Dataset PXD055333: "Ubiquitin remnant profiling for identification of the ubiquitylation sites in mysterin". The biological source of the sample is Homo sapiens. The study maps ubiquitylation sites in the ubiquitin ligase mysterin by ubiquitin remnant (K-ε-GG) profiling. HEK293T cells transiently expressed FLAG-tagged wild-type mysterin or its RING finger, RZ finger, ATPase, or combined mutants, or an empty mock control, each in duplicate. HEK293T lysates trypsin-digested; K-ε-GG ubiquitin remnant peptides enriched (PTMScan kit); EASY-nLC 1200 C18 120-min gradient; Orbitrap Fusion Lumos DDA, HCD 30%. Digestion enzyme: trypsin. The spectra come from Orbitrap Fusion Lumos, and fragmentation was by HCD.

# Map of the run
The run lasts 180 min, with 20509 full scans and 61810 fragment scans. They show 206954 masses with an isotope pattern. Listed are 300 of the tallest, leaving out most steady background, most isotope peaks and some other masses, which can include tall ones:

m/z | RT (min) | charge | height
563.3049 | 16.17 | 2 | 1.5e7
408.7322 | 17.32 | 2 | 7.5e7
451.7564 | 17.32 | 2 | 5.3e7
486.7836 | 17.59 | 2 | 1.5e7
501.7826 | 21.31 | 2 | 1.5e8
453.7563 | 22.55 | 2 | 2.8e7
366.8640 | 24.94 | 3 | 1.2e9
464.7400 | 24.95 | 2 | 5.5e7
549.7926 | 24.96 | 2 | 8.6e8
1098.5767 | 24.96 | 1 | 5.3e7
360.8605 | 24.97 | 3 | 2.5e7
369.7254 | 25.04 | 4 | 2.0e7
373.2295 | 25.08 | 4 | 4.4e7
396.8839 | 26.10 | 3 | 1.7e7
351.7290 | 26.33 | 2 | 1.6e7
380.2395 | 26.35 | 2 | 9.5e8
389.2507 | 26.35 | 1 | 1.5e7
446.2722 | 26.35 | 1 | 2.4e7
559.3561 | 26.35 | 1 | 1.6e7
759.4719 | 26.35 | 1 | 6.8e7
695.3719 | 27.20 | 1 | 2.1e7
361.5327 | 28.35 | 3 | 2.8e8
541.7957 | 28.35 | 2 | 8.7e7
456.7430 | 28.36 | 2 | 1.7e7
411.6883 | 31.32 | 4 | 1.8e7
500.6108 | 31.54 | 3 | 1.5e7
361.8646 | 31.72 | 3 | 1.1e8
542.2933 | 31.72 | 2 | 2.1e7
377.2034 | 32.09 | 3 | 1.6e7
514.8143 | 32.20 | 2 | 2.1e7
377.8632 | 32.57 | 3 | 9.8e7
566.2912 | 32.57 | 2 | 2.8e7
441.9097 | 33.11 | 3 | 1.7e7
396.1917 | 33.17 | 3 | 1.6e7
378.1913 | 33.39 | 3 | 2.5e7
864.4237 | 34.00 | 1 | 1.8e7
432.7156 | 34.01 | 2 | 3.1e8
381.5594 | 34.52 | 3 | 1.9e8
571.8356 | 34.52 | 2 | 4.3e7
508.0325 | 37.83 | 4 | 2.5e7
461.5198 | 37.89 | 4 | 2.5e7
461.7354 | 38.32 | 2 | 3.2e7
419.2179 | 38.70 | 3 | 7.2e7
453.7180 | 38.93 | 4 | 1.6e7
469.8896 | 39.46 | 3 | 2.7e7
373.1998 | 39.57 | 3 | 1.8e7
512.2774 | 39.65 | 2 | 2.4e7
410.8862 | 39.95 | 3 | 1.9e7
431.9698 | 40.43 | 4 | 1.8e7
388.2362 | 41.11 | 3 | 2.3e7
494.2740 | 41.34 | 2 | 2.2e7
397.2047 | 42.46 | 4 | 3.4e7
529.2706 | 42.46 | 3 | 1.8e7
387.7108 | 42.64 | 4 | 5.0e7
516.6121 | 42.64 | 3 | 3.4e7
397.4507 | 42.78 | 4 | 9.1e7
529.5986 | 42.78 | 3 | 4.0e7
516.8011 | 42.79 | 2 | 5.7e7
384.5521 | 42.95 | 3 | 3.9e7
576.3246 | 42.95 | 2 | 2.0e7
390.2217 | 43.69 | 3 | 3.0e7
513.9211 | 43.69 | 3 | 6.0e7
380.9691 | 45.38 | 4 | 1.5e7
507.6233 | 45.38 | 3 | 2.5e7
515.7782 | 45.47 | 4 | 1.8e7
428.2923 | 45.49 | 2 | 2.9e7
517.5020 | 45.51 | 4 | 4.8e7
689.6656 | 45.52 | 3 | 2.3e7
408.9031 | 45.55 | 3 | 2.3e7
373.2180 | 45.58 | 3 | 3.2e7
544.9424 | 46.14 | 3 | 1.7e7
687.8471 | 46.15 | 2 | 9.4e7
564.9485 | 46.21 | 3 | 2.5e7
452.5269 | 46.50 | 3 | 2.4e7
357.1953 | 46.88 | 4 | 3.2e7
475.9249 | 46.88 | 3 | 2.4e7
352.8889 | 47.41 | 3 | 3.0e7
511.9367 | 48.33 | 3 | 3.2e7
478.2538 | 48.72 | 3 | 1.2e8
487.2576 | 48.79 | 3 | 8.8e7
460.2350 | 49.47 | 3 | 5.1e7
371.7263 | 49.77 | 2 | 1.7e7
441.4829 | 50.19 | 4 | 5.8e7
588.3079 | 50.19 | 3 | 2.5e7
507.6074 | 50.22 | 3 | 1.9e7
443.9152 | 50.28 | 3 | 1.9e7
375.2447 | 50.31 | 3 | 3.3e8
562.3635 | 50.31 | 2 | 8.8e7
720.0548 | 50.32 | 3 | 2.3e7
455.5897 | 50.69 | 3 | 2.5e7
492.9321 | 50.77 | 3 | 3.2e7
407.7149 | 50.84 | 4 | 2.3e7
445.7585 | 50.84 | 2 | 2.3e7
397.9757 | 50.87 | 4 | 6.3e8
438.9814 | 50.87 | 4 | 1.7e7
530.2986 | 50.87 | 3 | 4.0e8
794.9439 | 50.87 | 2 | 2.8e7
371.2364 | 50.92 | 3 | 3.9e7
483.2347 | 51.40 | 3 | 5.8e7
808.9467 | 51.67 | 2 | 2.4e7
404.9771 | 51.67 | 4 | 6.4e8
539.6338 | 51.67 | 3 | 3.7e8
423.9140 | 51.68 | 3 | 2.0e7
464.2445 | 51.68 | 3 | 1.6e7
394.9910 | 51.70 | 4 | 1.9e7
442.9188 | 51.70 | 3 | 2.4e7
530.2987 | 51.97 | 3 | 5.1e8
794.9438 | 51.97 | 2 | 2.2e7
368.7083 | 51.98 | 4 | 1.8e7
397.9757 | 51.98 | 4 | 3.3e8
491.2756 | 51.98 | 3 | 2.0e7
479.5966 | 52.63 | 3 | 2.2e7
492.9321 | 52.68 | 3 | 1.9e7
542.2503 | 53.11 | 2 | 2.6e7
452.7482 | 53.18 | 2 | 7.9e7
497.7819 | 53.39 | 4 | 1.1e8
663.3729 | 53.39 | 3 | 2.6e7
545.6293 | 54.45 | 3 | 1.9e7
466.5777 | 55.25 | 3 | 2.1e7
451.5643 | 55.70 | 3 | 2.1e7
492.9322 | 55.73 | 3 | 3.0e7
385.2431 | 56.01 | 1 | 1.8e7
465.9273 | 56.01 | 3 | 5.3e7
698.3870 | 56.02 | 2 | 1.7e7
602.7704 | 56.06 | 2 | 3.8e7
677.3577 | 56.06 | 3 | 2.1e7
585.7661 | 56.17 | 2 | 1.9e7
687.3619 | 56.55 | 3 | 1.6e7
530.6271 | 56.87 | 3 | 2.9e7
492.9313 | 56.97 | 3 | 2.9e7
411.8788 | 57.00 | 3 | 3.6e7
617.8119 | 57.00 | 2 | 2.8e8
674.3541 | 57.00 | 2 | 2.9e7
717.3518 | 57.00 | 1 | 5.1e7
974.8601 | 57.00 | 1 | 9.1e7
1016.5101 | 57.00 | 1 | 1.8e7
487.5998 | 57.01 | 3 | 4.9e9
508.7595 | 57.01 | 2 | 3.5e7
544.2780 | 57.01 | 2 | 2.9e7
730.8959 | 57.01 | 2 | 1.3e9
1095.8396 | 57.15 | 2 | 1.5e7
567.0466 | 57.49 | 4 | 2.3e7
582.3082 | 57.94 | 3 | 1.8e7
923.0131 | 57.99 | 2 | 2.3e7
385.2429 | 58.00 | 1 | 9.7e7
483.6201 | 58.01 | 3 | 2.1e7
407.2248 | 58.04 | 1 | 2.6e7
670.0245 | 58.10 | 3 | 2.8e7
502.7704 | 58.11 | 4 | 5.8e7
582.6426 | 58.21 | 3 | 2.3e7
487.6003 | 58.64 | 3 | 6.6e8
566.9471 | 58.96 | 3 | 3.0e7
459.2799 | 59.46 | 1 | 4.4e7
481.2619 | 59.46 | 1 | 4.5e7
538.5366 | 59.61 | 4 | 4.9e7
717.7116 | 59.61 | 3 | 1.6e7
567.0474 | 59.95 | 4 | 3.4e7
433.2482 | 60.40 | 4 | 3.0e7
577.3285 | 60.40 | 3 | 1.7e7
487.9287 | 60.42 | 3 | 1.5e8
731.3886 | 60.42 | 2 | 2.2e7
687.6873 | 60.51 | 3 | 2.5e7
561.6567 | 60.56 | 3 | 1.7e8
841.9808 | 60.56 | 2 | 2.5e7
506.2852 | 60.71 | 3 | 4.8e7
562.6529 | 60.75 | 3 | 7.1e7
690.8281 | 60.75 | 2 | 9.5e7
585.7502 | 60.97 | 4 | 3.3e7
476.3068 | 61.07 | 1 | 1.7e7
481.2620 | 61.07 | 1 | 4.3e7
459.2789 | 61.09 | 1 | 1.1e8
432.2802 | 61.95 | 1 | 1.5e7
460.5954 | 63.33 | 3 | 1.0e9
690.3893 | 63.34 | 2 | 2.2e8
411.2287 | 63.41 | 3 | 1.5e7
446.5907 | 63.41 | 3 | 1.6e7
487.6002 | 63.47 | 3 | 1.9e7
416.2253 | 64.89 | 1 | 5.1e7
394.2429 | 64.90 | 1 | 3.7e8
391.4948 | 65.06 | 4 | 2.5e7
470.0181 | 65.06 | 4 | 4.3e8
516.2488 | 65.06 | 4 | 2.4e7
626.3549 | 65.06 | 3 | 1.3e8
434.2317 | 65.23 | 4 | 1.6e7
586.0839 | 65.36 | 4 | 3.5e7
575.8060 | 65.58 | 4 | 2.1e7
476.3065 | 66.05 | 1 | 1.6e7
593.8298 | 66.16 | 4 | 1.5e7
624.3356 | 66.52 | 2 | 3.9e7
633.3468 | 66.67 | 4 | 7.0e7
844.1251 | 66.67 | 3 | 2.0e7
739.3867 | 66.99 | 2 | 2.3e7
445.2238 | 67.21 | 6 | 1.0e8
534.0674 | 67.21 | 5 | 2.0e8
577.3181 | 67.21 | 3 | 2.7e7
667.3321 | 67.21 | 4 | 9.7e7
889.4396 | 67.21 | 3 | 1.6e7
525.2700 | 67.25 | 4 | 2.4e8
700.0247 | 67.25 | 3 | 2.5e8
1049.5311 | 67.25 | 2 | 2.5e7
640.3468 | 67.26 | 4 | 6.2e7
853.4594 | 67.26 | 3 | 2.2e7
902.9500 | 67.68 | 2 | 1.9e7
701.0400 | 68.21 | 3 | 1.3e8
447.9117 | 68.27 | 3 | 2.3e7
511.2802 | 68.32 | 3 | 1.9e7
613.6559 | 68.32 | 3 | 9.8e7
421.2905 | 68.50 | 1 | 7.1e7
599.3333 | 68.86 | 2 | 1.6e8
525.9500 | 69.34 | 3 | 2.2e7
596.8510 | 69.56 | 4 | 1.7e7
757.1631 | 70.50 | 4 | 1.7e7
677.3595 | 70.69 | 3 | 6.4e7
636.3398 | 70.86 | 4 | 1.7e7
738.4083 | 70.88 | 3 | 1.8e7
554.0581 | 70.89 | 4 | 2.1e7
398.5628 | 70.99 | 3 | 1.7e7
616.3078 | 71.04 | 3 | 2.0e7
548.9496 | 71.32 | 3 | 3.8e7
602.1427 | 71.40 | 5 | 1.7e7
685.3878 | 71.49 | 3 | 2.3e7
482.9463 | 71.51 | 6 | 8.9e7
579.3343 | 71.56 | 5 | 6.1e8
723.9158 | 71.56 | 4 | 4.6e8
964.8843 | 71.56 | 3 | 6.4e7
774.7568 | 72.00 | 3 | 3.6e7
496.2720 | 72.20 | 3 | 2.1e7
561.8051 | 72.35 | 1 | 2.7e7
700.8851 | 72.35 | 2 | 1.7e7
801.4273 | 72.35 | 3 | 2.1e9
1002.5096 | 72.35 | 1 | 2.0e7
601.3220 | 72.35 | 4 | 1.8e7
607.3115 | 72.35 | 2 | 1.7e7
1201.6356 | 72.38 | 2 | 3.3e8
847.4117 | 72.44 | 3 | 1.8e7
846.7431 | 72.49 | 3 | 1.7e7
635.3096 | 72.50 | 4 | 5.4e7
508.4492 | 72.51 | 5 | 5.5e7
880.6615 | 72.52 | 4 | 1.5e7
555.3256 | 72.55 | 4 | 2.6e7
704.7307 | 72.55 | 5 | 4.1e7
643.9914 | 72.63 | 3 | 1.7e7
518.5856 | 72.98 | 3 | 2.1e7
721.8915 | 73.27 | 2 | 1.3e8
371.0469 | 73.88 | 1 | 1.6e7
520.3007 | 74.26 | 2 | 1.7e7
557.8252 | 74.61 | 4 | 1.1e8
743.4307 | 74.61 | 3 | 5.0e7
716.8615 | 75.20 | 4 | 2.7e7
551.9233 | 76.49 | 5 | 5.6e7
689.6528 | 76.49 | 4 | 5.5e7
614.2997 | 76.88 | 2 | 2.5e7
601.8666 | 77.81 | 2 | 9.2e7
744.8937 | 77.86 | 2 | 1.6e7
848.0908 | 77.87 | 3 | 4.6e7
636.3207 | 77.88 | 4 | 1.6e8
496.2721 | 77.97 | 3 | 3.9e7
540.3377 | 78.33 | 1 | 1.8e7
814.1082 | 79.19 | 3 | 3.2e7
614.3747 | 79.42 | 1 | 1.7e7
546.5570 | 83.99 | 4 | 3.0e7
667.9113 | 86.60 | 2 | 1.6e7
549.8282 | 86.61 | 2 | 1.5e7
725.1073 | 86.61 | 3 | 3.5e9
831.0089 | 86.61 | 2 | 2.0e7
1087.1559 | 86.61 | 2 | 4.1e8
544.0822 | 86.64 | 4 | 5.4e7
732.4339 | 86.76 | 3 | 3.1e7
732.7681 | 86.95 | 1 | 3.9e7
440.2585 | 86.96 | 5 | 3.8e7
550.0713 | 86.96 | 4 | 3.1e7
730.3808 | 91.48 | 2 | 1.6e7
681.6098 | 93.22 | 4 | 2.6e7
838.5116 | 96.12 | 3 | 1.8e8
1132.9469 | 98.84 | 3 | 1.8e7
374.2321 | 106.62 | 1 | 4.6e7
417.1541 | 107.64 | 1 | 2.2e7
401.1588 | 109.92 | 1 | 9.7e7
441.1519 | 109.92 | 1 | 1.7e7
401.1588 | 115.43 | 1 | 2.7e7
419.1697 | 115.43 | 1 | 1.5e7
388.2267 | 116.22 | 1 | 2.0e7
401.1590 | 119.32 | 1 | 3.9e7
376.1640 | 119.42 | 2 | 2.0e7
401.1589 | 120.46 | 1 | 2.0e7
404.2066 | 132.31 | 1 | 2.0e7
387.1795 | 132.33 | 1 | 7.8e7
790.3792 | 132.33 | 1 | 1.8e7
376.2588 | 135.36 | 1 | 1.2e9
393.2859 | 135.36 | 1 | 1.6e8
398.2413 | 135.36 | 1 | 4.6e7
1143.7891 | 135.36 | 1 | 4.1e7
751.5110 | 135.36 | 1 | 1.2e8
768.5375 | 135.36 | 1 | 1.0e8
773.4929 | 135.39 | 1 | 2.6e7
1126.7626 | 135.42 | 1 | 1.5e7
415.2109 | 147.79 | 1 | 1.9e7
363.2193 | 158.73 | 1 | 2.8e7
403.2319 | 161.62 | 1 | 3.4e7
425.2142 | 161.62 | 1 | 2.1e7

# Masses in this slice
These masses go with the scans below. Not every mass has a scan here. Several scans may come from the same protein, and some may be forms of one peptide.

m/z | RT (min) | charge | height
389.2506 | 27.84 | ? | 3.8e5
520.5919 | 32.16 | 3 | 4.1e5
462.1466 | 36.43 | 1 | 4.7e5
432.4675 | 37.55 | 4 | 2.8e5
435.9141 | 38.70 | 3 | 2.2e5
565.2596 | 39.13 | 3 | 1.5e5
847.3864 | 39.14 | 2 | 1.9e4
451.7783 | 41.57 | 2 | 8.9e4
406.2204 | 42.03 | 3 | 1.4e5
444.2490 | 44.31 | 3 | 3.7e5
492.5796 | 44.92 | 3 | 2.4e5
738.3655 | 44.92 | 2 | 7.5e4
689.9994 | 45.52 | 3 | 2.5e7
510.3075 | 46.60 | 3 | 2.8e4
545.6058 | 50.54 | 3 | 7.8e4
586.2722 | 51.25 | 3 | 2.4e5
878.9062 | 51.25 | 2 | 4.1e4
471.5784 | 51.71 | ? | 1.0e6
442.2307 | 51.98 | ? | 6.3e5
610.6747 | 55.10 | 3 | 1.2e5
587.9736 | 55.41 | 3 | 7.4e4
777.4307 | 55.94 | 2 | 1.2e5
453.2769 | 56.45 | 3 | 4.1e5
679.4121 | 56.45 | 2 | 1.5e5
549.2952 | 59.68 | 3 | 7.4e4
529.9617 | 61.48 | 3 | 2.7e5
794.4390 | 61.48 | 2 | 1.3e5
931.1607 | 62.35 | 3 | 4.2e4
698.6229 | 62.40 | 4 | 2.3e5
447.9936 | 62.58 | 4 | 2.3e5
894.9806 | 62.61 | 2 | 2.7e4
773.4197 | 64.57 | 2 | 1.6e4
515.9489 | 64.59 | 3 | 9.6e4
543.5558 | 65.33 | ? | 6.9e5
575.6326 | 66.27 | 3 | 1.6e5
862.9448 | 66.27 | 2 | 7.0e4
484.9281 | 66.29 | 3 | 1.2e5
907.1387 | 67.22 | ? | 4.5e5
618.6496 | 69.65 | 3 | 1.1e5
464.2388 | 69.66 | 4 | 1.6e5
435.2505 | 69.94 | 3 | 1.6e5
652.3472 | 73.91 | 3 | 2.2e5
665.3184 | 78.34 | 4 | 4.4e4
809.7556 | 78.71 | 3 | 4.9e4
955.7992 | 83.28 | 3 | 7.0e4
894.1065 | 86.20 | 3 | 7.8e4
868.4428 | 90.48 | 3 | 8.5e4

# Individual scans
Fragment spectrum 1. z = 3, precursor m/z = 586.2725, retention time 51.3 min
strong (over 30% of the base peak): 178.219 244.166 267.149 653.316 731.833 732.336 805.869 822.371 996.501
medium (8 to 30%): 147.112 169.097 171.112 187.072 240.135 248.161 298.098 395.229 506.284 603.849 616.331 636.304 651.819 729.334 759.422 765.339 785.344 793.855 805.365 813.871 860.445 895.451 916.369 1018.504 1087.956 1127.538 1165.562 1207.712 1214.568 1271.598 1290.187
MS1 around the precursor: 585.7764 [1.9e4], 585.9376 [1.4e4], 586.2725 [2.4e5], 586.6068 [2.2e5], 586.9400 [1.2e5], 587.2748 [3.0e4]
Suggested sequence: LGEGEGSMTK[GG]EEFTK (prob. 99%)
From: Sorting nexin-6 (SNX6, Q9UNH7)
What each peak is: 147.112 is y(1), 171.112 is b(2), 187.072 is GE internal, 248.161 is y(2), 395.229 is y(3), 636.304 is y(10)++, 653.316 is y(5), 729.334 is y(12)++, 785.344 is y(13)-NH3++, 793.855 is y(13)++, 805.869 is b(14)++, 822.371 is y(14)++, 895.451 is y(6), 996.501 is y(7), 1127.538 is y(8), 1214.568 is y(9), 1271.598 is y(10)

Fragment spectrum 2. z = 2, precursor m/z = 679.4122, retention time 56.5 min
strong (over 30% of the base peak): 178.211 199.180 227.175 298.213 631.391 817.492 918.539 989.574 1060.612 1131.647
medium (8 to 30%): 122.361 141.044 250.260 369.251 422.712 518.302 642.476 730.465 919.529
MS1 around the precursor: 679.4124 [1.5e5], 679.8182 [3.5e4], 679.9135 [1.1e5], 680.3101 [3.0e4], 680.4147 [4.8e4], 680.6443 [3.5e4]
Suggested sequence: LIAAATSVLK[GG]TR (prob. 99%)
From: Cyclin-C (CCNC, P24863)
What each peak is: 199.180 is a(2), 227.175 is b(2), 298.213 is b(3), 369.251 is b(4), 518.302 is y(3), 631.391 is y(4), 730.465 is y(5), 817.492 is y(6), 918.539 is y(7), 989.574 is y(8), 1060.612 is y(9), 1131.647 is y(10)

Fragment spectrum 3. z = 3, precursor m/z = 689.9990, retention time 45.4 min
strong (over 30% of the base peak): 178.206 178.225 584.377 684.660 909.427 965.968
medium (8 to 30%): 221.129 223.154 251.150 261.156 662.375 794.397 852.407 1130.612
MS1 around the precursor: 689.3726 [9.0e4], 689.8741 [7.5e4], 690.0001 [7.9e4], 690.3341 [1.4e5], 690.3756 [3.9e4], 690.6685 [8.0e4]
Suggested sequence: HLDDDEDRK[GG]NPAYIPR (prob. 60%); none of these (prob. 40%)
From: Protein CASC3 (CASC3, O15234), if the peptide is right
What each peak is: 223.154 is a(2), 251.150 is b(2), 794.397 is y(12)++, 909.427 is y(14)++, 965.968 is y(15)++

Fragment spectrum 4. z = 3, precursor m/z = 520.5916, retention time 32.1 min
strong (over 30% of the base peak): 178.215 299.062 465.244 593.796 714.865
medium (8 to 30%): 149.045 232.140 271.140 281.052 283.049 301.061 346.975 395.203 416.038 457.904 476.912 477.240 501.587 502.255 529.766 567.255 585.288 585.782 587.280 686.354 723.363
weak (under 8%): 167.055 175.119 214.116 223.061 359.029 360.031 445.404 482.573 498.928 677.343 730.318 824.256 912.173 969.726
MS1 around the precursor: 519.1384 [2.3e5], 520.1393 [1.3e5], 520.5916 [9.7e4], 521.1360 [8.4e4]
Suggested sequence: MK[GG]QEPVRSEEGR (prob. 99%)
From: Rho-related GTP-binding protein RhoC (RHOC, P08134)
What each peak is: 175.119 is y(1), 232.140 is y(2), 465.244 is y(8)++, 476.912 is y(11)+++, 529.766 is y(9)++, 585.288 is y(10)-NH3++, 593.796 is y(10)++, 714.865 is y(11)++

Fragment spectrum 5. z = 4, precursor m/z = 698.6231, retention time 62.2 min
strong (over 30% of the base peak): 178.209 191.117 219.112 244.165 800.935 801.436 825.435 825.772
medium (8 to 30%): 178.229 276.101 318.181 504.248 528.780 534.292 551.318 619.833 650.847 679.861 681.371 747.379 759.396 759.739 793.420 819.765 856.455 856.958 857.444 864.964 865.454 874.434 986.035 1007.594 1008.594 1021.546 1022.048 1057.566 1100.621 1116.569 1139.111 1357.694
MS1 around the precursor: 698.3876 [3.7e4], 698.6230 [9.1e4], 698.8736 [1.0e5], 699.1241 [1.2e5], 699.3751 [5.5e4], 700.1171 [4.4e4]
Suggested sequence: FAVPTYAAK[GG]QPQQFPSRPPPPQPK (prob. 90%)
From: Disintegrin and metalloproteinase domain-containing protein 9 (ADAM9, Q13443)
What each peak is: 191.117 is a(2), 219.112 is b(2), 244.165 is y(2), 318.181 is b(3), 504.248 is PTYAA internal, 534.292 is y(14)+++, 679.861 is y(12)-NH3++, 681.371 is y(17)+++, 759.396 is y(19)+++, 800.935 is y(14)++, 801.436 is y(14)++ 13C, 825.435 is y(21)+++, 825.772 is y(21)+++ 13C, 856.455 is y(15)-NH3++, 856.958 is y(15)-NH3++ 13C, 864.964 is y(15)++, 986.035 is y(16)++, 1021.546 is y(17)++, 1022.048 is y(17)++ 13C, 1100.621 is y(10)

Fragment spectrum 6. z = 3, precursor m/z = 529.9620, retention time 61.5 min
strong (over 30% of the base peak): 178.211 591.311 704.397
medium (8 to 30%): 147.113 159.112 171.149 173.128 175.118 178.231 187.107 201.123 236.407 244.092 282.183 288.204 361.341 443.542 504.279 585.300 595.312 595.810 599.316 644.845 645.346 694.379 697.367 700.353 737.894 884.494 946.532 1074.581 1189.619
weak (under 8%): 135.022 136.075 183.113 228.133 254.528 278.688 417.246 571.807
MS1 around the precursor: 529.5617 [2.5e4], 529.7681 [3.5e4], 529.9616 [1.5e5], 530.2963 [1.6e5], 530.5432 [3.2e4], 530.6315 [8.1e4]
Suggested sequence: LSVVDQK[GG]LSSEIR (prob. 99%)
From: Something about silencing protein 10 (UTP3, Q9NQZ2)
What each peak is: 159.112 is SV-CO internal, 173.128 is a(2), 175.118 is y(1), 183.113 is b(2)-H2O, 187.107 is SV internal, 201.123 is b(2), 244.092 is DQ internal, 282.183 is b(3)-H2O, 288.204 is y(2), 417.246 is y(3), 504.279 is y(4), 585.300 is VDQK[GG] internal, 591.311 is y(5), 595.312 is y(9)++, 595.810 is y(9)++ 13C, 599.316 is DQK[GG]L internal, 644.845 is y(10)++, 645.346 is y(10)++ 13C, 694.379 is y(11)++, 704.397 is y(6), 737.894 is y(12)++, 884.494 is b(7), 946.532 is y(7), 1074.581 is y(8), 1189.619 is y(9)

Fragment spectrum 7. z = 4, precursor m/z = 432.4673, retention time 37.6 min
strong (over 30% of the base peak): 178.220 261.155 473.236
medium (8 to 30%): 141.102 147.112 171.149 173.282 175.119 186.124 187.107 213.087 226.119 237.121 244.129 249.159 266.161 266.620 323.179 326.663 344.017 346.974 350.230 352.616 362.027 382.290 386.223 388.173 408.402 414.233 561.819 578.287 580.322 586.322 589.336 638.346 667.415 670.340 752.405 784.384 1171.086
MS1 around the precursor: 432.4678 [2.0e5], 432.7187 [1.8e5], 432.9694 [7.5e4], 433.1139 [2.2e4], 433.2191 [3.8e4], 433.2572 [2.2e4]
Suggested sequence: unassigned

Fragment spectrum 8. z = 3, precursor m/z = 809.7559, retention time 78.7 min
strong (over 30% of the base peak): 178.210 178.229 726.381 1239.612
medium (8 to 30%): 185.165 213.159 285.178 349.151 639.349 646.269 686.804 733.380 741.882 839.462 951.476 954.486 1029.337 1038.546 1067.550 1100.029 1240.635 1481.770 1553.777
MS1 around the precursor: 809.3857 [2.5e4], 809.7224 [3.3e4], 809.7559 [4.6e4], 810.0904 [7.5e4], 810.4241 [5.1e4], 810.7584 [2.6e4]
Suggested sequence: VIQSVANYAK[GG]GDLDISYITSR (prob. 90%)
From: Cyclin-G-associated kinase (GAK, O14976)
What each peak is: 185.165 is a(2), 213.159 is b(2), 349.151 is ANY internal, 639.349 is y(5), 726.381 is y(6), 839.462 is y(7), 954.486 is y(8), 1239.612 is y(11), 1481.770 is y(12)

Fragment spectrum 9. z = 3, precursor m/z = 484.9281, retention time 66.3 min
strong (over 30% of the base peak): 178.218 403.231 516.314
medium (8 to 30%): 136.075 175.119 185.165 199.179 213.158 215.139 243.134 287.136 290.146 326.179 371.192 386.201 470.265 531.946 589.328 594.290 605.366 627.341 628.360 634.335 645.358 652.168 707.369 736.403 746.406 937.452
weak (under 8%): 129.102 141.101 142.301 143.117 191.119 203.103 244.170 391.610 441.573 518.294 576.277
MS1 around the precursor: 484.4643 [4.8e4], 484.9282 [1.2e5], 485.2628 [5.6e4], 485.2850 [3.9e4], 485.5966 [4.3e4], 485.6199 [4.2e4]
Suggested sequence: K[GG]TSYLTELIDR (prob. 99%)
From: Serine/threonine-protein kinase 26 (STK26, Q9P289) (or a close relative)
What each peak is: 136.075 is imm(Y), 175.119 is y(1), 215.139 is LT internal, 243.134 is EL internal, 290.146 is y(2), 326.179 is b(2)-H2O, 386.201 is y(3)-NH3, 403.231 is y(3), 516.314 is y(4), 576.277 is b(4)-H2O, 594.290 is b(4), 627.341 is y(5)-H2O, 645.358 is y(5), 707.369 is b(5), 746.406 is y(6)

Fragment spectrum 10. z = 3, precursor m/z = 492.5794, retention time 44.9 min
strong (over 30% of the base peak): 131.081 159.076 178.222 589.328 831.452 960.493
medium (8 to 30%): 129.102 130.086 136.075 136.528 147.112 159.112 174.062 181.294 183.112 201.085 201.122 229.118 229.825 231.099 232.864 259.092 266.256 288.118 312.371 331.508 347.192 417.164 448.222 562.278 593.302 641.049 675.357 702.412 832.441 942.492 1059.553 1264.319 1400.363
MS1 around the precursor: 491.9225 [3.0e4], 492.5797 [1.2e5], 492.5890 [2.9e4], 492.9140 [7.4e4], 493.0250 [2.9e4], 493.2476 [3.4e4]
Suggested sequence: SAEEVEEIK[GG]AEK (prob. 99%)
From: Peptidyl-prolyl cis-trans isomerase-like 4 (PPIL4, Q8WUA2)
What each peak is: 129.102 is y(1)-H2O, 130.086 is y(1)-NH3, 131.081 is a(2), 147.112 is y(1), 159.076 is b(2), 201.085 is AE internal, 201.122 is EV-CO internal, 229.118 is EV internal, 231.099 is EE-CO internal, 259.092 is EE internal, 288.118 is b(3), 347.192 is y(3), 417.164 is b(4), 589.328 is y(4), 702.412 is y(5), 831.452 is y(6), 942.492 is y(7)-H2O, 960.493 is y(7), 1059.553 is y(8)

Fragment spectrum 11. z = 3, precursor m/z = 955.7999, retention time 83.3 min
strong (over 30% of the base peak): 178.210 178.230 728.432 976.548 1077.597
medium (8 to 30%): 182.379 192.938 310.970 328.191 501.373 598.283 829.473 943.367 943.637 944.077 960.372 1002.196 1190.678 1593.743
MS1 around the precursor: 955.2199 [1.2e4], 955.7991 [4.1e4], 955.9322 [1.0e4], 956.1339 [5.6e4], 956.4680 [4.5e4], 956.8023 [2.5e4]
Suggested sequence: DLC[Carbamidomethyl]DGQLEGAEIGSTEITFTPEK[GG]IK (prob. 55%); none of these (prob. 45%)
From: RNA 3'-terminal phosphate cyclase (RTCA, O00442), if the peptide is right
What each peak is: 728.432 is y(5), 829.473 is y(6), 976.548 is y(7), 1077.597 is y(8), 1190.678 is y(9)

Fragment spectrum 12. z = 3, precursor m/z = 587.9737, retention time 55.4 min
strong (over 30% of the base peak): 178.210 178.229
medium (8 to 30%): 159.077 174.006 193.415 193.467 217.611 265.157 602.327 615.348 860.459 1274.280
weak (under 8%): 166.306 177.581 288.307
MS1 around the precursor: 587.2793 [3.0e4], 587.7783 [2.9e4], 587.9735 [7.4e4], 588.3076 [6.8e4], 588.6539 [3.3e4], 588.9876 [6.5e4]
Suggested sequence: SAAETVTK[GG]GGIM[Oxidation]LPEK (prob. 60%); none of these (prob. 40%)
From: 10 kDa heat shock protein, mitochondrial (HSPE1, P61604), if the peptide is right
What each peak is: 159.077 is b(2), 602.327 is y(10)++, 860.459 is y(8)

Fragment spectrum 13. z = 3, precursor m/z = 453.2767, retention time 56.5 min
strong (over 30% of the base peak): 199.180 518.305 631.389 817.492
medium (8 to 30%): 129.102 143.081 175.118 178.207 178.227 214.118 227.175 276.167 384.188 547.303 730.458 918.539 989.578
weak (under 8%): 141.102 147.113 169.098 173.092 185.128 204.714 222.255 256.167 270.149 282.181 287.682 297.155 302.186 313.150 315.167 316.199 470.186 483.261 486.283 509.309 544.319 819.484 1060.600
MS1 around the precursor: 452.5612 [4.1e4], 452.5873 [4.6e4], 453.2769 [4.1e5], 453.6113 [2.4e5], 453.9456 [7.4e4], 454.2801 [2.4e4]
Same neutral mass as scan 2, at another charge and at about the same time. Recurring here: that scan's b(2), y(3), y(4), y(5), y(6), y(7), y(8) and y(9).
Suggested sequence: LIAAATSVLK[GG]TR (prob. 99%)
From: Cyclin-C (CCNC, P24863)
What each peak is: 143.081 is AA internal, 173.092 is AT internal, 175.118 is y(1), 185.128 is IA internal, 199.180 is a(2), 214.118 is AAA internal, 227.175 is b(2), 256.167 is IAA internal, 276.167 is y(2), 315.167 is AAAT internal, 316.199 is y(4)++, 486.283 is y(8)-H2O++, 518.305 is y(3), 631.389 is y(4), 730.458 is y(5), 817.492 is y(6), 918.539 is y(7), 989.578 is y(8), 1060.600 is y(9)

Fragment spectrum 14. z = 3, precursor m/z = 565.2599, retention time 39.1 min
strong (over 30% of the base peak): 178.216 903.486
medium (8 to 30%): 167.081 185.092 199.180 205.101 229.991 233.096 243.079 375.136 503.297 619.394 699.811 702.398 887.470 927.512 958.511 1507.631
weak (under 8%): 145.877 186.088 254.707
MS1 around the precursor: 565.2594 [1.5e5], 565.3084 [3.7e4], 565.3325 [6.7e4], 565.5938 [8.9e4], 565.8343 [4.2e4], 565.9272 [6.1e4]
Suggested sequence: EMDQTMAANAQK[GG]NK (prob. 85%); none of these (prob. 15%)
From: UMP-CMP kinase (CMPK1, P30085)
What each peak is: 233.096 is a(2), 243.079 is b(2)-H2O, 375.136 is MDQ internal, 503.297 is y(3), 702.398 is y(5), 887.470 is y(7), 958.511 is y(8)

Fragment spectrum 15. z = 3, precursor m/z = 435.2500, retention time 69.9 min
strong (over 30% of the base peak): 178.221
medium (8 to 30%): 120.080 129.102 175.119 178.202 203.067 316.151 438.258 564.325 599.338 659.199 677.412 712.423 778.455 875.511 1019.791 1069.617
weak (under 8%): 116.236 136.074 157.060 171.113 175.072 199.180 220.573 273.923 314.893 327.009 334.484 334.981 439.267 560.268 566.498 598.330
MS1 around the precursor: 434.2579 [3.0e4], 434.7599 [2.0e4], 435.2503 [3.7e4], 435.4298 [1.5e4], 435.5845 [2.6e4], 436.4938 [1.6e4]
Suggested sequence: SDLIPTIK[GG]FR (prob. 99%)
From: DNA replication complex GINS protein PSF1 (GINS1, Q14691)
What each peak is: 120.080 is imm(F), 175.072 is a(2), 175.119 is y(1), 203.067 is b(2), 316.151 is b(3), 438.258 is y(6)++, 564.325 is y(3), 677.412 is y(4), 778.455 is y(5), 875.511 is y(6)

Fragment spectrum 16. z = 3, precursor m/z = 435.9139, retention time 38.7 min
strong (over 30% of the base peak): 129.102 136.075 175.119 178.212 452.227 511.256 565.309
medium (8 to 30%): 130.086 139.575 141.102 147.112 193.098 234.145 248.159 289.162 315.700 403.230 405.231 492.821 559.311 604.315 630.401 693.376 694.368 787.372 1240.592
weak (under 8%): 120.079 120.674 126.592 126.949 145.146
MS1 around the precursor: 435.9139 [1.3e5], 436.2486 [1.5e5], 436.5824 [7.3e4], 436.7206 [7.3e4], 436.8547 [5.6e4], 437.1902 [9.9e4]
Suggested sequence: KK[GG]LEQLYNR (prob. 90%); K[GG]KLEQLYNR (prob. 5%)
From: DCN1-like protein 1 (DCUN1D1, Q96GG9)
What each peak is for the first candidate: 136.075 is imm(Y), 175.119 is y(1), 289.162 is y(2), 452.227 is y(3), 565.309 is y(4), 693.376 is y(5)

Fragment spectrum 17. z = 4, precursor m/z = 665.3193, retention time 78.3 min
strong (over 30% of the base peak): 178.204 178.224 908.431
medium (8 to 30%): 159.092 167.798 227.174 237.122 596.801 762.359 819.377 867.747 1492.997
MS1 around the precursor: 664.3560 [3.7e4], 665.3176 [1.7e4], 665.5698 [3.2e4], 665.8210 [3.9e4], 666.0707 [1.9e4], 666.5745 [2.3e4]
Suggested sequence: LK[GG]VAAHEAEEESDNIAEDFLEGK (prob. 60%); none of these (prob. 40%)
From: Vacuolar protein sorting-associated protein 37A (VPS37A, Q8NEZ2), if the peptide is right
What each peak is: 596.801 is b(10)++, 762.359 is b(13)++, 819.377 is b(14)++, 908.431 is y(8)

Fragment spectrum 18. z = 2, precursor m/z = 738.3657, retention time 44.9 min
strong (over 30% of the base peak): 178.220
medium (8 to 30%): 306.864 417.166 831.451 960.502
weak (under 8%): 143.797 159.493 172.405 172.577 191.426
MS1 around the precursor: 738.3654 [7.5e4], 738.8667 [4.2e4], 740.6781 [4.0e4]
Same neutral mass as scan 10, in a different charge state and at about the same time. Recurring here: that scan's b(4), y(6) and y(7).
Suggested sequence: SAEEVEEIK[GG]AEK (prob. 80%); SAEEVEEIKAEK[GG] (prob. 10%)
From: Peptidyl-prolyl cis-trans isomerase-like 4 (PPIL4, Q8WUA2)
What each peak is for the first candidate: 417.166 is b(4), 831.451 is y(6), 960.502 is y(7)

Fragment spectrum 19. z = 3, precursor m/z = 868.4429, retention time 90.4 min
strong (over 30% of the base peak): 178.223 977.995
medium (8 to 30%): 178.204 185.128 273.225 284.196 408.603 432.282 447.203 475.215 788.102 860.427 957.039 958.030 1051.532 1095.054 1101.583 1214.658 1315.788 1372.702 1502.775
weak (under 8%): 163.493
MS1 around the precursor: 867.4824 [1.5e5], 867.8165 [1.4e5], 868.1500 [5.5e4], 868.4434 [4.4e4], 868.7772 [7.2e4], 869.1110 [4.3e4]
Suggested sequence: IAVMSFPAEGVESALK[GG]NNIEDVR (prob. 90%)
From: Cyclin-G-associated kinase (GAK, O14976)
What each peak is: 185.128 is b(2), 284.196 is b(3), 977.995 is y(17)++, 1051.532 is y(18)++, 1095.054 is y(19)++, 1101.583 is y(8), 1214.658 is y(9), 1372.702 is y(11), 1502.775 is b(15)

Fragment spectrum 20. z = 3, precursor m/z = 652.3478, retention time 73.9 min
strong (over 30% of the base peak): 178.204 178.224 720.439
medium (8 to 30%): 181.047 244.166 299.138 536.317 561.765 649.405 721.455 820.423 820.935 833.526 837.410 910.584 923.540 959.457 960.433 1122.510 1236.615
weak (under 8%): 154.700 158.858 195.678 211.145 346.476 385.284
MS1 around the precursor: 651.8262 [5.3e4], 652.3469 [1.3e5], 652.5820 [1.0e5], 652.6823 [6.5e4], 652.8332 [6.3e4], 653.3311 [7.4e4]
Suggested sequence: MKQELEAEYLAIFK[GG]K (prob. 80%); MKQELEAEYLAIFKK[GG] (prob. 10%)
From: Sorting nexin-6 (SNX6, Q9UNH7) (or a close relative)
What each peak is for the first candidate: 536.317 is y(3), 561.765 is b(9)++, 649.405 is y(4), 720.439 is y(5), 833.526 is y(6), 959.457 is b(8), 1122.510 is b(9)

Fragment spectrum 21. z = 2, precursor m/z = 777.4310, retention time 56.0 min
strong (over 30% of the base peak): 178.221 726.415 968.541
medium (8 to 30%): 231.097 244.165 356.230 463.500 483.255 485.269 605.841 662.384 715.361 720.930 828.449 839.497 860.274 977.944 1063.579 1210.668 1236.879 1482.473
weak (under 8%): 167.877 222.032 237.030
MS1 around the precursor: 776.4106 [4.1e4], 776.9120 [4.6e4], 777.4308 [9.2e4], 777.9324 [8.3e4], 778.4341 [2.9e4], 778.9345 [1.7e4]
Suggested sequence: TELK[GG]EIPLNSAPK (prob. 99%)
From: Protein SYS1 homolog (SYS1, Q8N2H4)
What each peak is: 231.097 is b(2), 244.165 is y(2), 356.230 is LK[GG] internal, 483.255 is PLNSA internal, 485.269 is ELK[GG] internal, 605.841 is y(10)++, 662.384 is y(11)++, 715.361 is b(5), 726.415 is y(7), 828.449 is b(6), 839.497 is y(8), 968.541 is y(9), 1210.668 is y(10)

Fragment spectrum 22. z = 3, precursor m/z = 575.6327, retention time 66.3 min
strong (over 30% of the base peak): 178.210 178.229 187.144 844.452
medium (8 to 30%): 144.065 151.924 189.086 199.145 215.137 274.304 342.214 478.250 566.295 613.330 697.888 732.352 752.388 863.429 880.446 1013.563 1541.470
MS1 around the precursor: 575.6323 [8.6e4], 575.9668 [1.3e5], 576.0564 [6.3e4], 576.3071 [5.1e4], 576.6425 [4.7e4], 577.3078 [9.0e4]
Suggested sequence: DTSSK[GG]VIQSVANYAK (prob. 90%)
From: Cyclin-G-associated kinase (GAK, O14976)
What each peak is: 189.086 is a(2), 478.250 is b(8)-H2O++, 566.295 is y(5), 732.352 is b(6), 752.388 is y(7), 863.429 is y(8)-NH3, 880.446 is y(8)

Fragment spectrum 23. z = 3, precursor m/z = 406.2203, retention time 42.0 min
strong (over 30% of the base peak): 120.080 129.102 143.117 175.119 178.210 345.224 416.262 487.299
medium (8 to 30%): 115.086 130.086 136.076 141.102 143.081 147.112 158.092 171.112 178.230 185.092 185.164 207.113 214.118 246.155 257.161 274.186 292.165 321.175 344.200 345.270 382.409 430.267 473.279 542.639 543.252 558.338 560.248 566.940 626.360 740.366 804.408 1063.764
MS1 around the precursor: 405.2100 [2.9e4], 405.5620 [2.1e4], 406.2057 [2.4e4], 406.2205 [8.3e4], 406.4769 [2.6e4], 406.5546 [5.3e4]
Suggested sequence: VAK[GG]DMAAAAVR (prob. 99%)
From: RNA 3'-terminal phosphate cyclase (RTCA, O00442)
What each peak is: 115.086 is AA-CO internal, 143.081 is AA internal, 143.117 is a(2), 158.092 is y(1)-NH3, 171.112 is b(2), 175.119 is y(1), 214.118 is AAA internal, 257.161 is y(2)-NH3, 274.186 is y(2), 345.224 is y(3), 416.262 is y(4), 487.299 is y(5), 558.338 is y(6), 560.248 is AK[GG]DM internal, 804.408 is y(8)

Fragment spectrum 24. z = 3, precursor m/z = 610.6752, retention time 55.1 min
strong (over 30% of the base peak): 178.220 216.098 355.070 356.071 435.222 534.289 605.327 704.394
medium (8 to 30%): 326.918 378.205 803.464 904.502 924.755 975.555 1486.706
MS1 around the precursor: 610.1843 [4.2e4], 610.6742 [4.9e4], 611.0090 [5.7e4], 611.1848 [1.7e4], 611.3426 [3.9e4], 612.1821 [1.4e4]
Suggested sequence: SQGK[GG]VLQATVVAVGSGSK (prob. 99%)
From: 10 kDa heat shock protein, mitochondrial (HSPE1, P61604)
What each peak is: 216.098 is b(2), 378.205 is y(4), 435.222 is y(5), 534.289 is y(6), 605.327 is y(7), 704.394 is y(8), 803.464 is y(9), 904.502 is y(10), 975.555 is y(11)

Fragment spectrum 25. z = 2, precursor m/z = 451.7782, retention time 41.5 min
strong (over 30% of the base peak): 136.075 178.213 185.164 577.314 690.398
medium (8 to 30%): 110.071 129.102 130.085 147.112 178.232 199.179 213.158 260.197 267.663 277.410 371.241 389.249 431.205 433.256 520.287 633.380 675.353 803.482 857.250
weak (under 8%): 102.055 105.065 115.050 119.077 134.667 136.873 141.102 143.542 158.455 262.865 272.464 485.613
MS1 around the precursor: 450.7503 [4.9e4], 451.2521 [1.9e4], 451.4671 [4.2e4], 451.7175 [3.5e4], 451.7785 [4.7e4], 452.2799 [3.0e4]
Suggested sequence: VLLGMK[GG]K (prob. 99%)
From: Oxidized purine nucleoside triphosphate hydrolase (NUDT1, P36639)
What each peak is: 129.102 is y(1)-H2O, 130.085 is y(1)-NH3, 147.112 is y(1), 185.164 is a(2), 213.158 is b(2), 371.241 is y(2)-H2O, 389.249 is y(2), 431.205 is GMK[GG] internal, 520.287 is y(3), 577.314 is y(4), 690.398 is y(5), 803.482 is y(6)

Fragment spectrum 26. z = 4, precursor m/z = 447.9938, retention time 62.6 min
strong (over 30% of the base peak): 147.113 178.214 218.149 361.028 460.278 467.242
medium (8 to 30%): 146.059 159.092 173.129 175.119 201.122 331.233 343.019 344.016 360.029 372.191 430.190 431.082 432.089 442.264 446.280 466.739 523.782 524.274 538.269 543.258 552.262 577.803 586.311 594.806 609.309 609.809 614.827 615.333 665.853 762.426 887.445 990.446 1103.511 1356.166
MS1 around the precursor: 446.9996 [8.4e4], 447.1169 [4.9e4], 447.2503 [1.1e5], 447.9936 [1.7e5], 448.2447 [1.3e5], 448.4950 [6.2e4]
Suggested sequence: LSEK[GG]DRMELLEIAK (prob. 90%)
From: Arginine/serine-rich protein 1 (RSRP1, Q9BUV0)
What each peak is: 147.113 is y(1), 173.129 is a(2), 201.122 is b(2), 218.149 is y(2), 331.233 is y(3), 442.264 is y(4)-H2O, 460.278 is y(4), 543.258 is b(8)-H2O++, 552.262 is b(8)++, 1103.511 is b(8)

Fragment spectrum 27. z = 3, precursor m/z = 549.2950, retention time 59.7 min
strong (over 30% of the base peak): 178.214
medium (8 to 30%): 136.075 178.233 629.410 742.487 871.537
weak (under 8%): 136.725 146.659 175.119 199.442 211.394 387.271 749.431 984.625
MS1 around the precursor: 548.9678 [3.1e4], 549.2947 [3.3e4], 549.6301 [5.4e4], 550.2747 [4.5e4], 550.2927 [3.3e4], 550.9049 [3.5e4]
Suggested sequence: C[Carbamidomethyl]NTNTAIELK[GG]LVR (prob. 99%)
From: Histone acetyltransferase type B catalytic subunit (HAT1, O14929)
What each peak is: 175.119 is y(1), 387.271 is y(3), 629.410 is y(4), 742.487 is y(5), 871.537 is y(6), 984.625 is y(7)

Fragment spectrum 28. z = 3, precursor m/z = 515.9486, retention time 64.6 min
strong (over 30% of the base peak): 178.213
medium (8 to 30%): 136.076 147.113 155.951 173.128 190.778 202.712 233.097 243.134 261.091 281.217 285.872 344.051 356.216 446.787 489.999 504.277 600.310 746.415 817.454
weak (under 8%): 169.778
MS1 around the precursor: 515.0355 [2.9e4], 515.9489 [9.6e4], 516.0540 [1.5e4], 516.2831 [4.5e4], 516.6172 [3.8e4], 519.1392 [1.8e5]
Suggested sequence: MELLEIAK[GG]TNAAK (prob. 90%)
From: Arginine/serine-rich protein 1 (RSRP1, Q9BUV0)
What each peak is: 147.113 is y(1), 233.097 is a(2), 261.091 is b(2), 356.216 is ELL internal, 504.277 is y(5), 746.415 is y(6), 817.454 is y(7)

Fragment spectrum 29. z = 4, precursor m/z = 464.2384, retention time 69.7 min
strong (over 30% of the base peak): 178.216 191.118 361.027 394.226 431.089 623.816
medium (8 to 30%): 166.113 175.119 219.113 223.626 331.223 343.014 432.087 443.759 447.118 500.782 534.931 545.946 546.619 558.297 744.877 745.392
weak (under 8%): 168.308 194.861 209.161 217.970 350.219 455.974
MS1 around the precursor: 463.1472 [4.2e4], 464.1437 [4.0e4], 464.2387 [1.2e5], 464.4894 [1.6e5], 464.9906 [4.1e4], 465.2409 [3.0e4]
Suggested sequence: AFFK[GG]MDNVLIDDRR (prob. 99%)
From: Peptidyl-prolyl cis-trans isomerase-like 4 (PPIL4, Q8WUA2)
What each peak is: 166.113 is y(2)++, 175.119 is y(1), 191.118 is a(2), 219.113 is b(2), 223.626 is y(3)++, 331.223 is y(2), 394.226 is y(6)++, 443.759 is y(7)++, 500.782 is y(8)++, 545.946 is y(12)+++, 558.297 is y(9)++, 623.816 is y(10)++, 744.877 is y(11)++

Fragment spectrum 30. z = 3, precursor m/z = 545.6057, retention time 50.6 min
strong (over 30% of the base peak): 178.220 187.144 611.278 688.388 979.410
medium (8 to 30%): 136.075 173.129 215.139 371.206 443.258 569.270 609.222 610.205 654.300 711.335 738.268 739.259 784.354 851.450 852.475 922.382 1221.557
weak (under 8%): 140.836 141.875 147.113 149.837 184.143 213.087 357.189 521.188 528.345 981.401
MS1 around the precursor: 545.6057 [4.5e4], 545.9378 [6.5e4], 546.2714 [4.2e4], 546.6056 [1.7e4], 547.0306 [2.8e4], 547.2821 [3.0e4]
Suggested sequence: K[GG]NPDSQYGELIEK (prob. 90%)
From: UMP-CMP kinase (CMPK1, P30085)
What each peak is: 136.075 is imm(Y), 147.113 is y(1), 357.189 is b(2), 569.270 is b(4), 688.388 is y(6), 784.354 is b(6), 851.450 is y(7)

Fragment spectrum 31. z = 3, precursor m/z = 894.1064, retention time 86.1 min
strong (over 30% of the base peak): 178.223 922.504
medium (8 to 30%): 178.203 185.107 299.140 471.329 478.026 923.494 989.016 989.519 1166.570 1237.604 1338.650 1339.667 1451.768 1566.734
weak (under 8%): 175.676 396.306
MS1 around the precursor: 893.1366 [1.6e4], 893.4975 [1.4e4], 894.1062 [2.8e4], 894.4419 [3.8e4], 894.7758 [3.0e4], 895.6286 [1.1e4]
Suggested sequence: YYTEFPTVLDITAEDPSK[GG]SYVK (prob. 80%); YYTEFPTVLDITAEDPSKSYVK[GG] (prob. 10%)
From: Histone acetyltransferase type B catalytic subunit (HAT1, O14929)
What each peak is for the first candidate: 299.140 is a(2), 922.504 is y(7), 989.016 is y(17)++, 989.519 is y(17)++ 13C, 1166.570 is y(9), 1237.604 is y(10), 1338.650 is y(11), 1566.734 is y(13)

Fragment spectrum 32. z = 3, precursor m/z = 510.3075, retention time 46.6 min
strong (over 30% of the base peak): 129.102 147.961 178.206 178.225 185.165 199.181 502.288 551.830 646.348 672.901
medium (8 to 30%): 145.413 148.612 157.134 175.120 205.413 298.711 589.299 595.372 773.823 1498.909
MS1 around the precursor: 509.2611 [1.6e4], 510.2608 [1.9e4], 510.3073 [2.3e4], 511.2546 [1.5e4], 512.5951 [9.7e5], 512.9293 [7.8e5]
Suggested sequence: ALK[GG]VALSHHLVAR (prob. 90%)
From: Clustered mitochondria protein homolog (CLUH, O75153)
What each peak is: 157.134 is a(2), 175.120 is y(1), 551.830 is y(10)++, 595.372 is y(5), 672.901 is y(11)++

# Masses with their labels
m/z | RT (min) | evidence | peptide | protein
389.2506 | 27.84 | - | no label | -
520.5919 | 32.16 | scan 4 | MK[GG]QEPVRSEEGR | RHOC
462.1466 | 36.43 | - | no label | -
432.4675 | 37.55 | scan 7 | no label | -
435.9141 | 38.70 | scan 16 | KK[GG]LEQLYNR (site uncertain) | DCUN1D1
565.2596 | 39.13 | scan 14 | EMDQTMAANAQK[GG]NK | CMPK1
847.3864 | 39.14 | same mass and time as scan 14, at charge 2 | EMDQTMAANAQK[GG]NK | CMPK1
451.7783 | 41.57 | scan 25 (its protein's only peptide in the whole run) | VLLGMK[GG]K | NUDT1 (rests on one peptide)
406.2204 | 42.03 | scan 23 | VAK[GG]DMAAAAVR | RTCA
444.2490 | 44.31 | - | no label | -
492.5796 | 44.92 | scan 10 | SAEEVEEIK[GG]AEK | PPIL4
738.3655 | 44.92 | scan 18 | SAEEVEEIK[GG]AEK (site uncertain) | PPIL4
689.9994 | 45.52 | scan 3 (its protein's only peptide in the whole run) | HLDDDEDRK[GG]NPAYIPR (uncertain) | CASC3, if the peptide is right (rests on one peptide)
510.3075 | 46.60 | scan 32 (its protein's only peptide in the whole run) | ALK[GG]VALSHHLVAR | CLUH (rests on one peptide)
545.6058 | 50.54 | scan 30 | K[GG]NPDSQYGELIEK | CMPK1
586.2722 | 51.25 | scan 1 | LGEGEGSMTK[GG]EEFTK | SNX6
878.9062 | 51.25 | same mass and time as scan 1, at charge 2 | LGEGEGSMTK[GG]EEFTK | SNX6
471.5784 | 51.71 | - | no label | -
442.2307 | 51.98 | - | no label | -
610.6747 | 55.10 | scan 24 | SQGK[GG]VLQATVVAVGSGSK | HSPE1
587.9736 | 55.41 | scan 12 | SAAETVTK[GG]GGIM[Oxidation]LPEK (uncertain) | HSPE1, if the peptide is right
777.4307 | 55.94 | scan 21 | TELK[GG]EIPLNSAPK | SYS1
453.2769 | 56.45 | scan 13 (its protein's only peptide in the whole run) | LIAAATSVLK[GG]TR | CCNC (rests on one peptide)
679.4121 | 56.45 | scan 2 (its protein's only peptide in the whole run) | LIAAATSVLK[GG]TR | CCNC (rests on one peptide)
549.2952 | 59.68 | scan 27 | C[Carbamidomethyl]NTNTAIELK[GG]LVR | HAT1
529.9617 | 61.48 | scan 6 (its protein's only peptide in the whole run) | LSVVDQK[GG]LSSEIR | UTP3 (rests on one peptide)
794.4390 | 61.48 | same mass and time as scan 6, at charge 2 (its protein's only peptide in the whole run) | LSVVDQK[GG]LSSEIR | UTP3 (rests on one peptide)
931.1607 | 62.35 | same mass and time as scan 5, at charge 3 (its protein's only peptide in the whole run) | FAVPTYAAK[GG]QPQQFPSRPPPPQPK | ADAM9 (rests on one peptide)
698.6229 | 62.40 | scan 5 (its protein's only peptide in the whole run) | FAVPTYAAK[GG]QPQQFPSRPPPPQPK | ADAM9 (rests on one peptide)
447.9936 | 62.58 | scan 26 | LSEK[GG]DRMELLEIAK | RSRP1
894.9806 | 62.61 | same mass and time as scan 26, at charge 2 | LSEK[GG]DRMELLEIAK | RSRP1
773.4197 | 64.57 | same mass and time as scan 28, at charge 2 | MELLEIAK[GG]TNAAK | RSRP1
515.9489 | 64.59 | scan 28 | MELLEIAK[GG]TNAAK | RSRP1
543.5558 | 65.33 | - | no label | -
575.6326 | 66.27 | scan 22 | DTSSK[GG]VIQSVANYAK | GAK
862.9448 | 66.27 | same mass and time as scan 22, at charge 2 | DTSSK[GG]VIQSVANYAK | GAK
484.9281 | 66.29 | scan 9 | K[GG]TSYLTELIDR | STK26 (or a close relative)
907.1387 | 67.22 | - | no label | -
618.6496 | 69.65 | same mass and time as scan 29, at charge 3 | AFFK[GG]MDNVLIDDRR | PPIL4
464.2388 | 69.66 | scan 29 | AFFK[GG]MDNVLIDDRR | PPIL4
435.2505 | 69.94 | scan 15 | SDLIPTIK[GG]FR | GINS1
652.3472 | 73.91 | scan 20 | MKQELEAEYLAIFK[GG]K (site uncertain) | SNX6 (or a close relative)
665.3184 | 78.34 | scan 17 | LK[GG]VAAHEAEEESDNIAEDFLEGK (uncertain) | VPS37A, if the peptide is right
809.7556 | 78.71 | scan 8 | VIQSVANYAK[GG]GDLDISYITSR | GAK
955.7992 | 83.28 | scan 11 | DLC[Carbamidomethyl]DGQLEGAEIGSTEITFTPEK[GG]IK (uncertain) | RTCA, if the peptide is right
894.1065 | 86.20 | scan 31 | YYTEFPTVLDITAEDPSK[GG]SYVK (site uncertain) | HAT1
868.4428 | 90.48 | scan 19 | IAVMSFPAEGVESALK[GG]NNIEDVR | GAK

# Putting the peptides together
- Scans 1 and 20: 2 peptides of Sorting nexin-6 (SNX6, Q9UNH7). These scans cover residues 110-139 of its 406 residues. 1 of the peptides could also come from a close relative.
- Scans 8, 19 and 22: 3 peptides of Cyclin-G-associated kinase (GAK, O14976). These scans cover residues 391-439 of its 1311 residues.
- Scans 10, 18 and 29: 2 peptides of Peptidyl-prolyl cis-trans isomerase-like 4 (PPIL4, Q8WUA2). These scans cover residues 204-215 and 297-310 of its 492 residues.
- Scans 14 and 30: 2 peptides of UMP-CMP kinase (CMPK1, P30085). These scans cover residues 43-55 and 75-88 of its 196 residues.
- Scans 26 and 28: 2 peptides of Arginine/serine-rich protein 1 (RSRP1, Q9BUV0). These scans cover residues 170-188 of its 290 residues.
- Scans 27 and 31: 2 peptides of Histone acetyltransferase type B catalytic subunit (HAT1, O14929). These scans cover residues 27-39 and 263-284 of its 419 residues.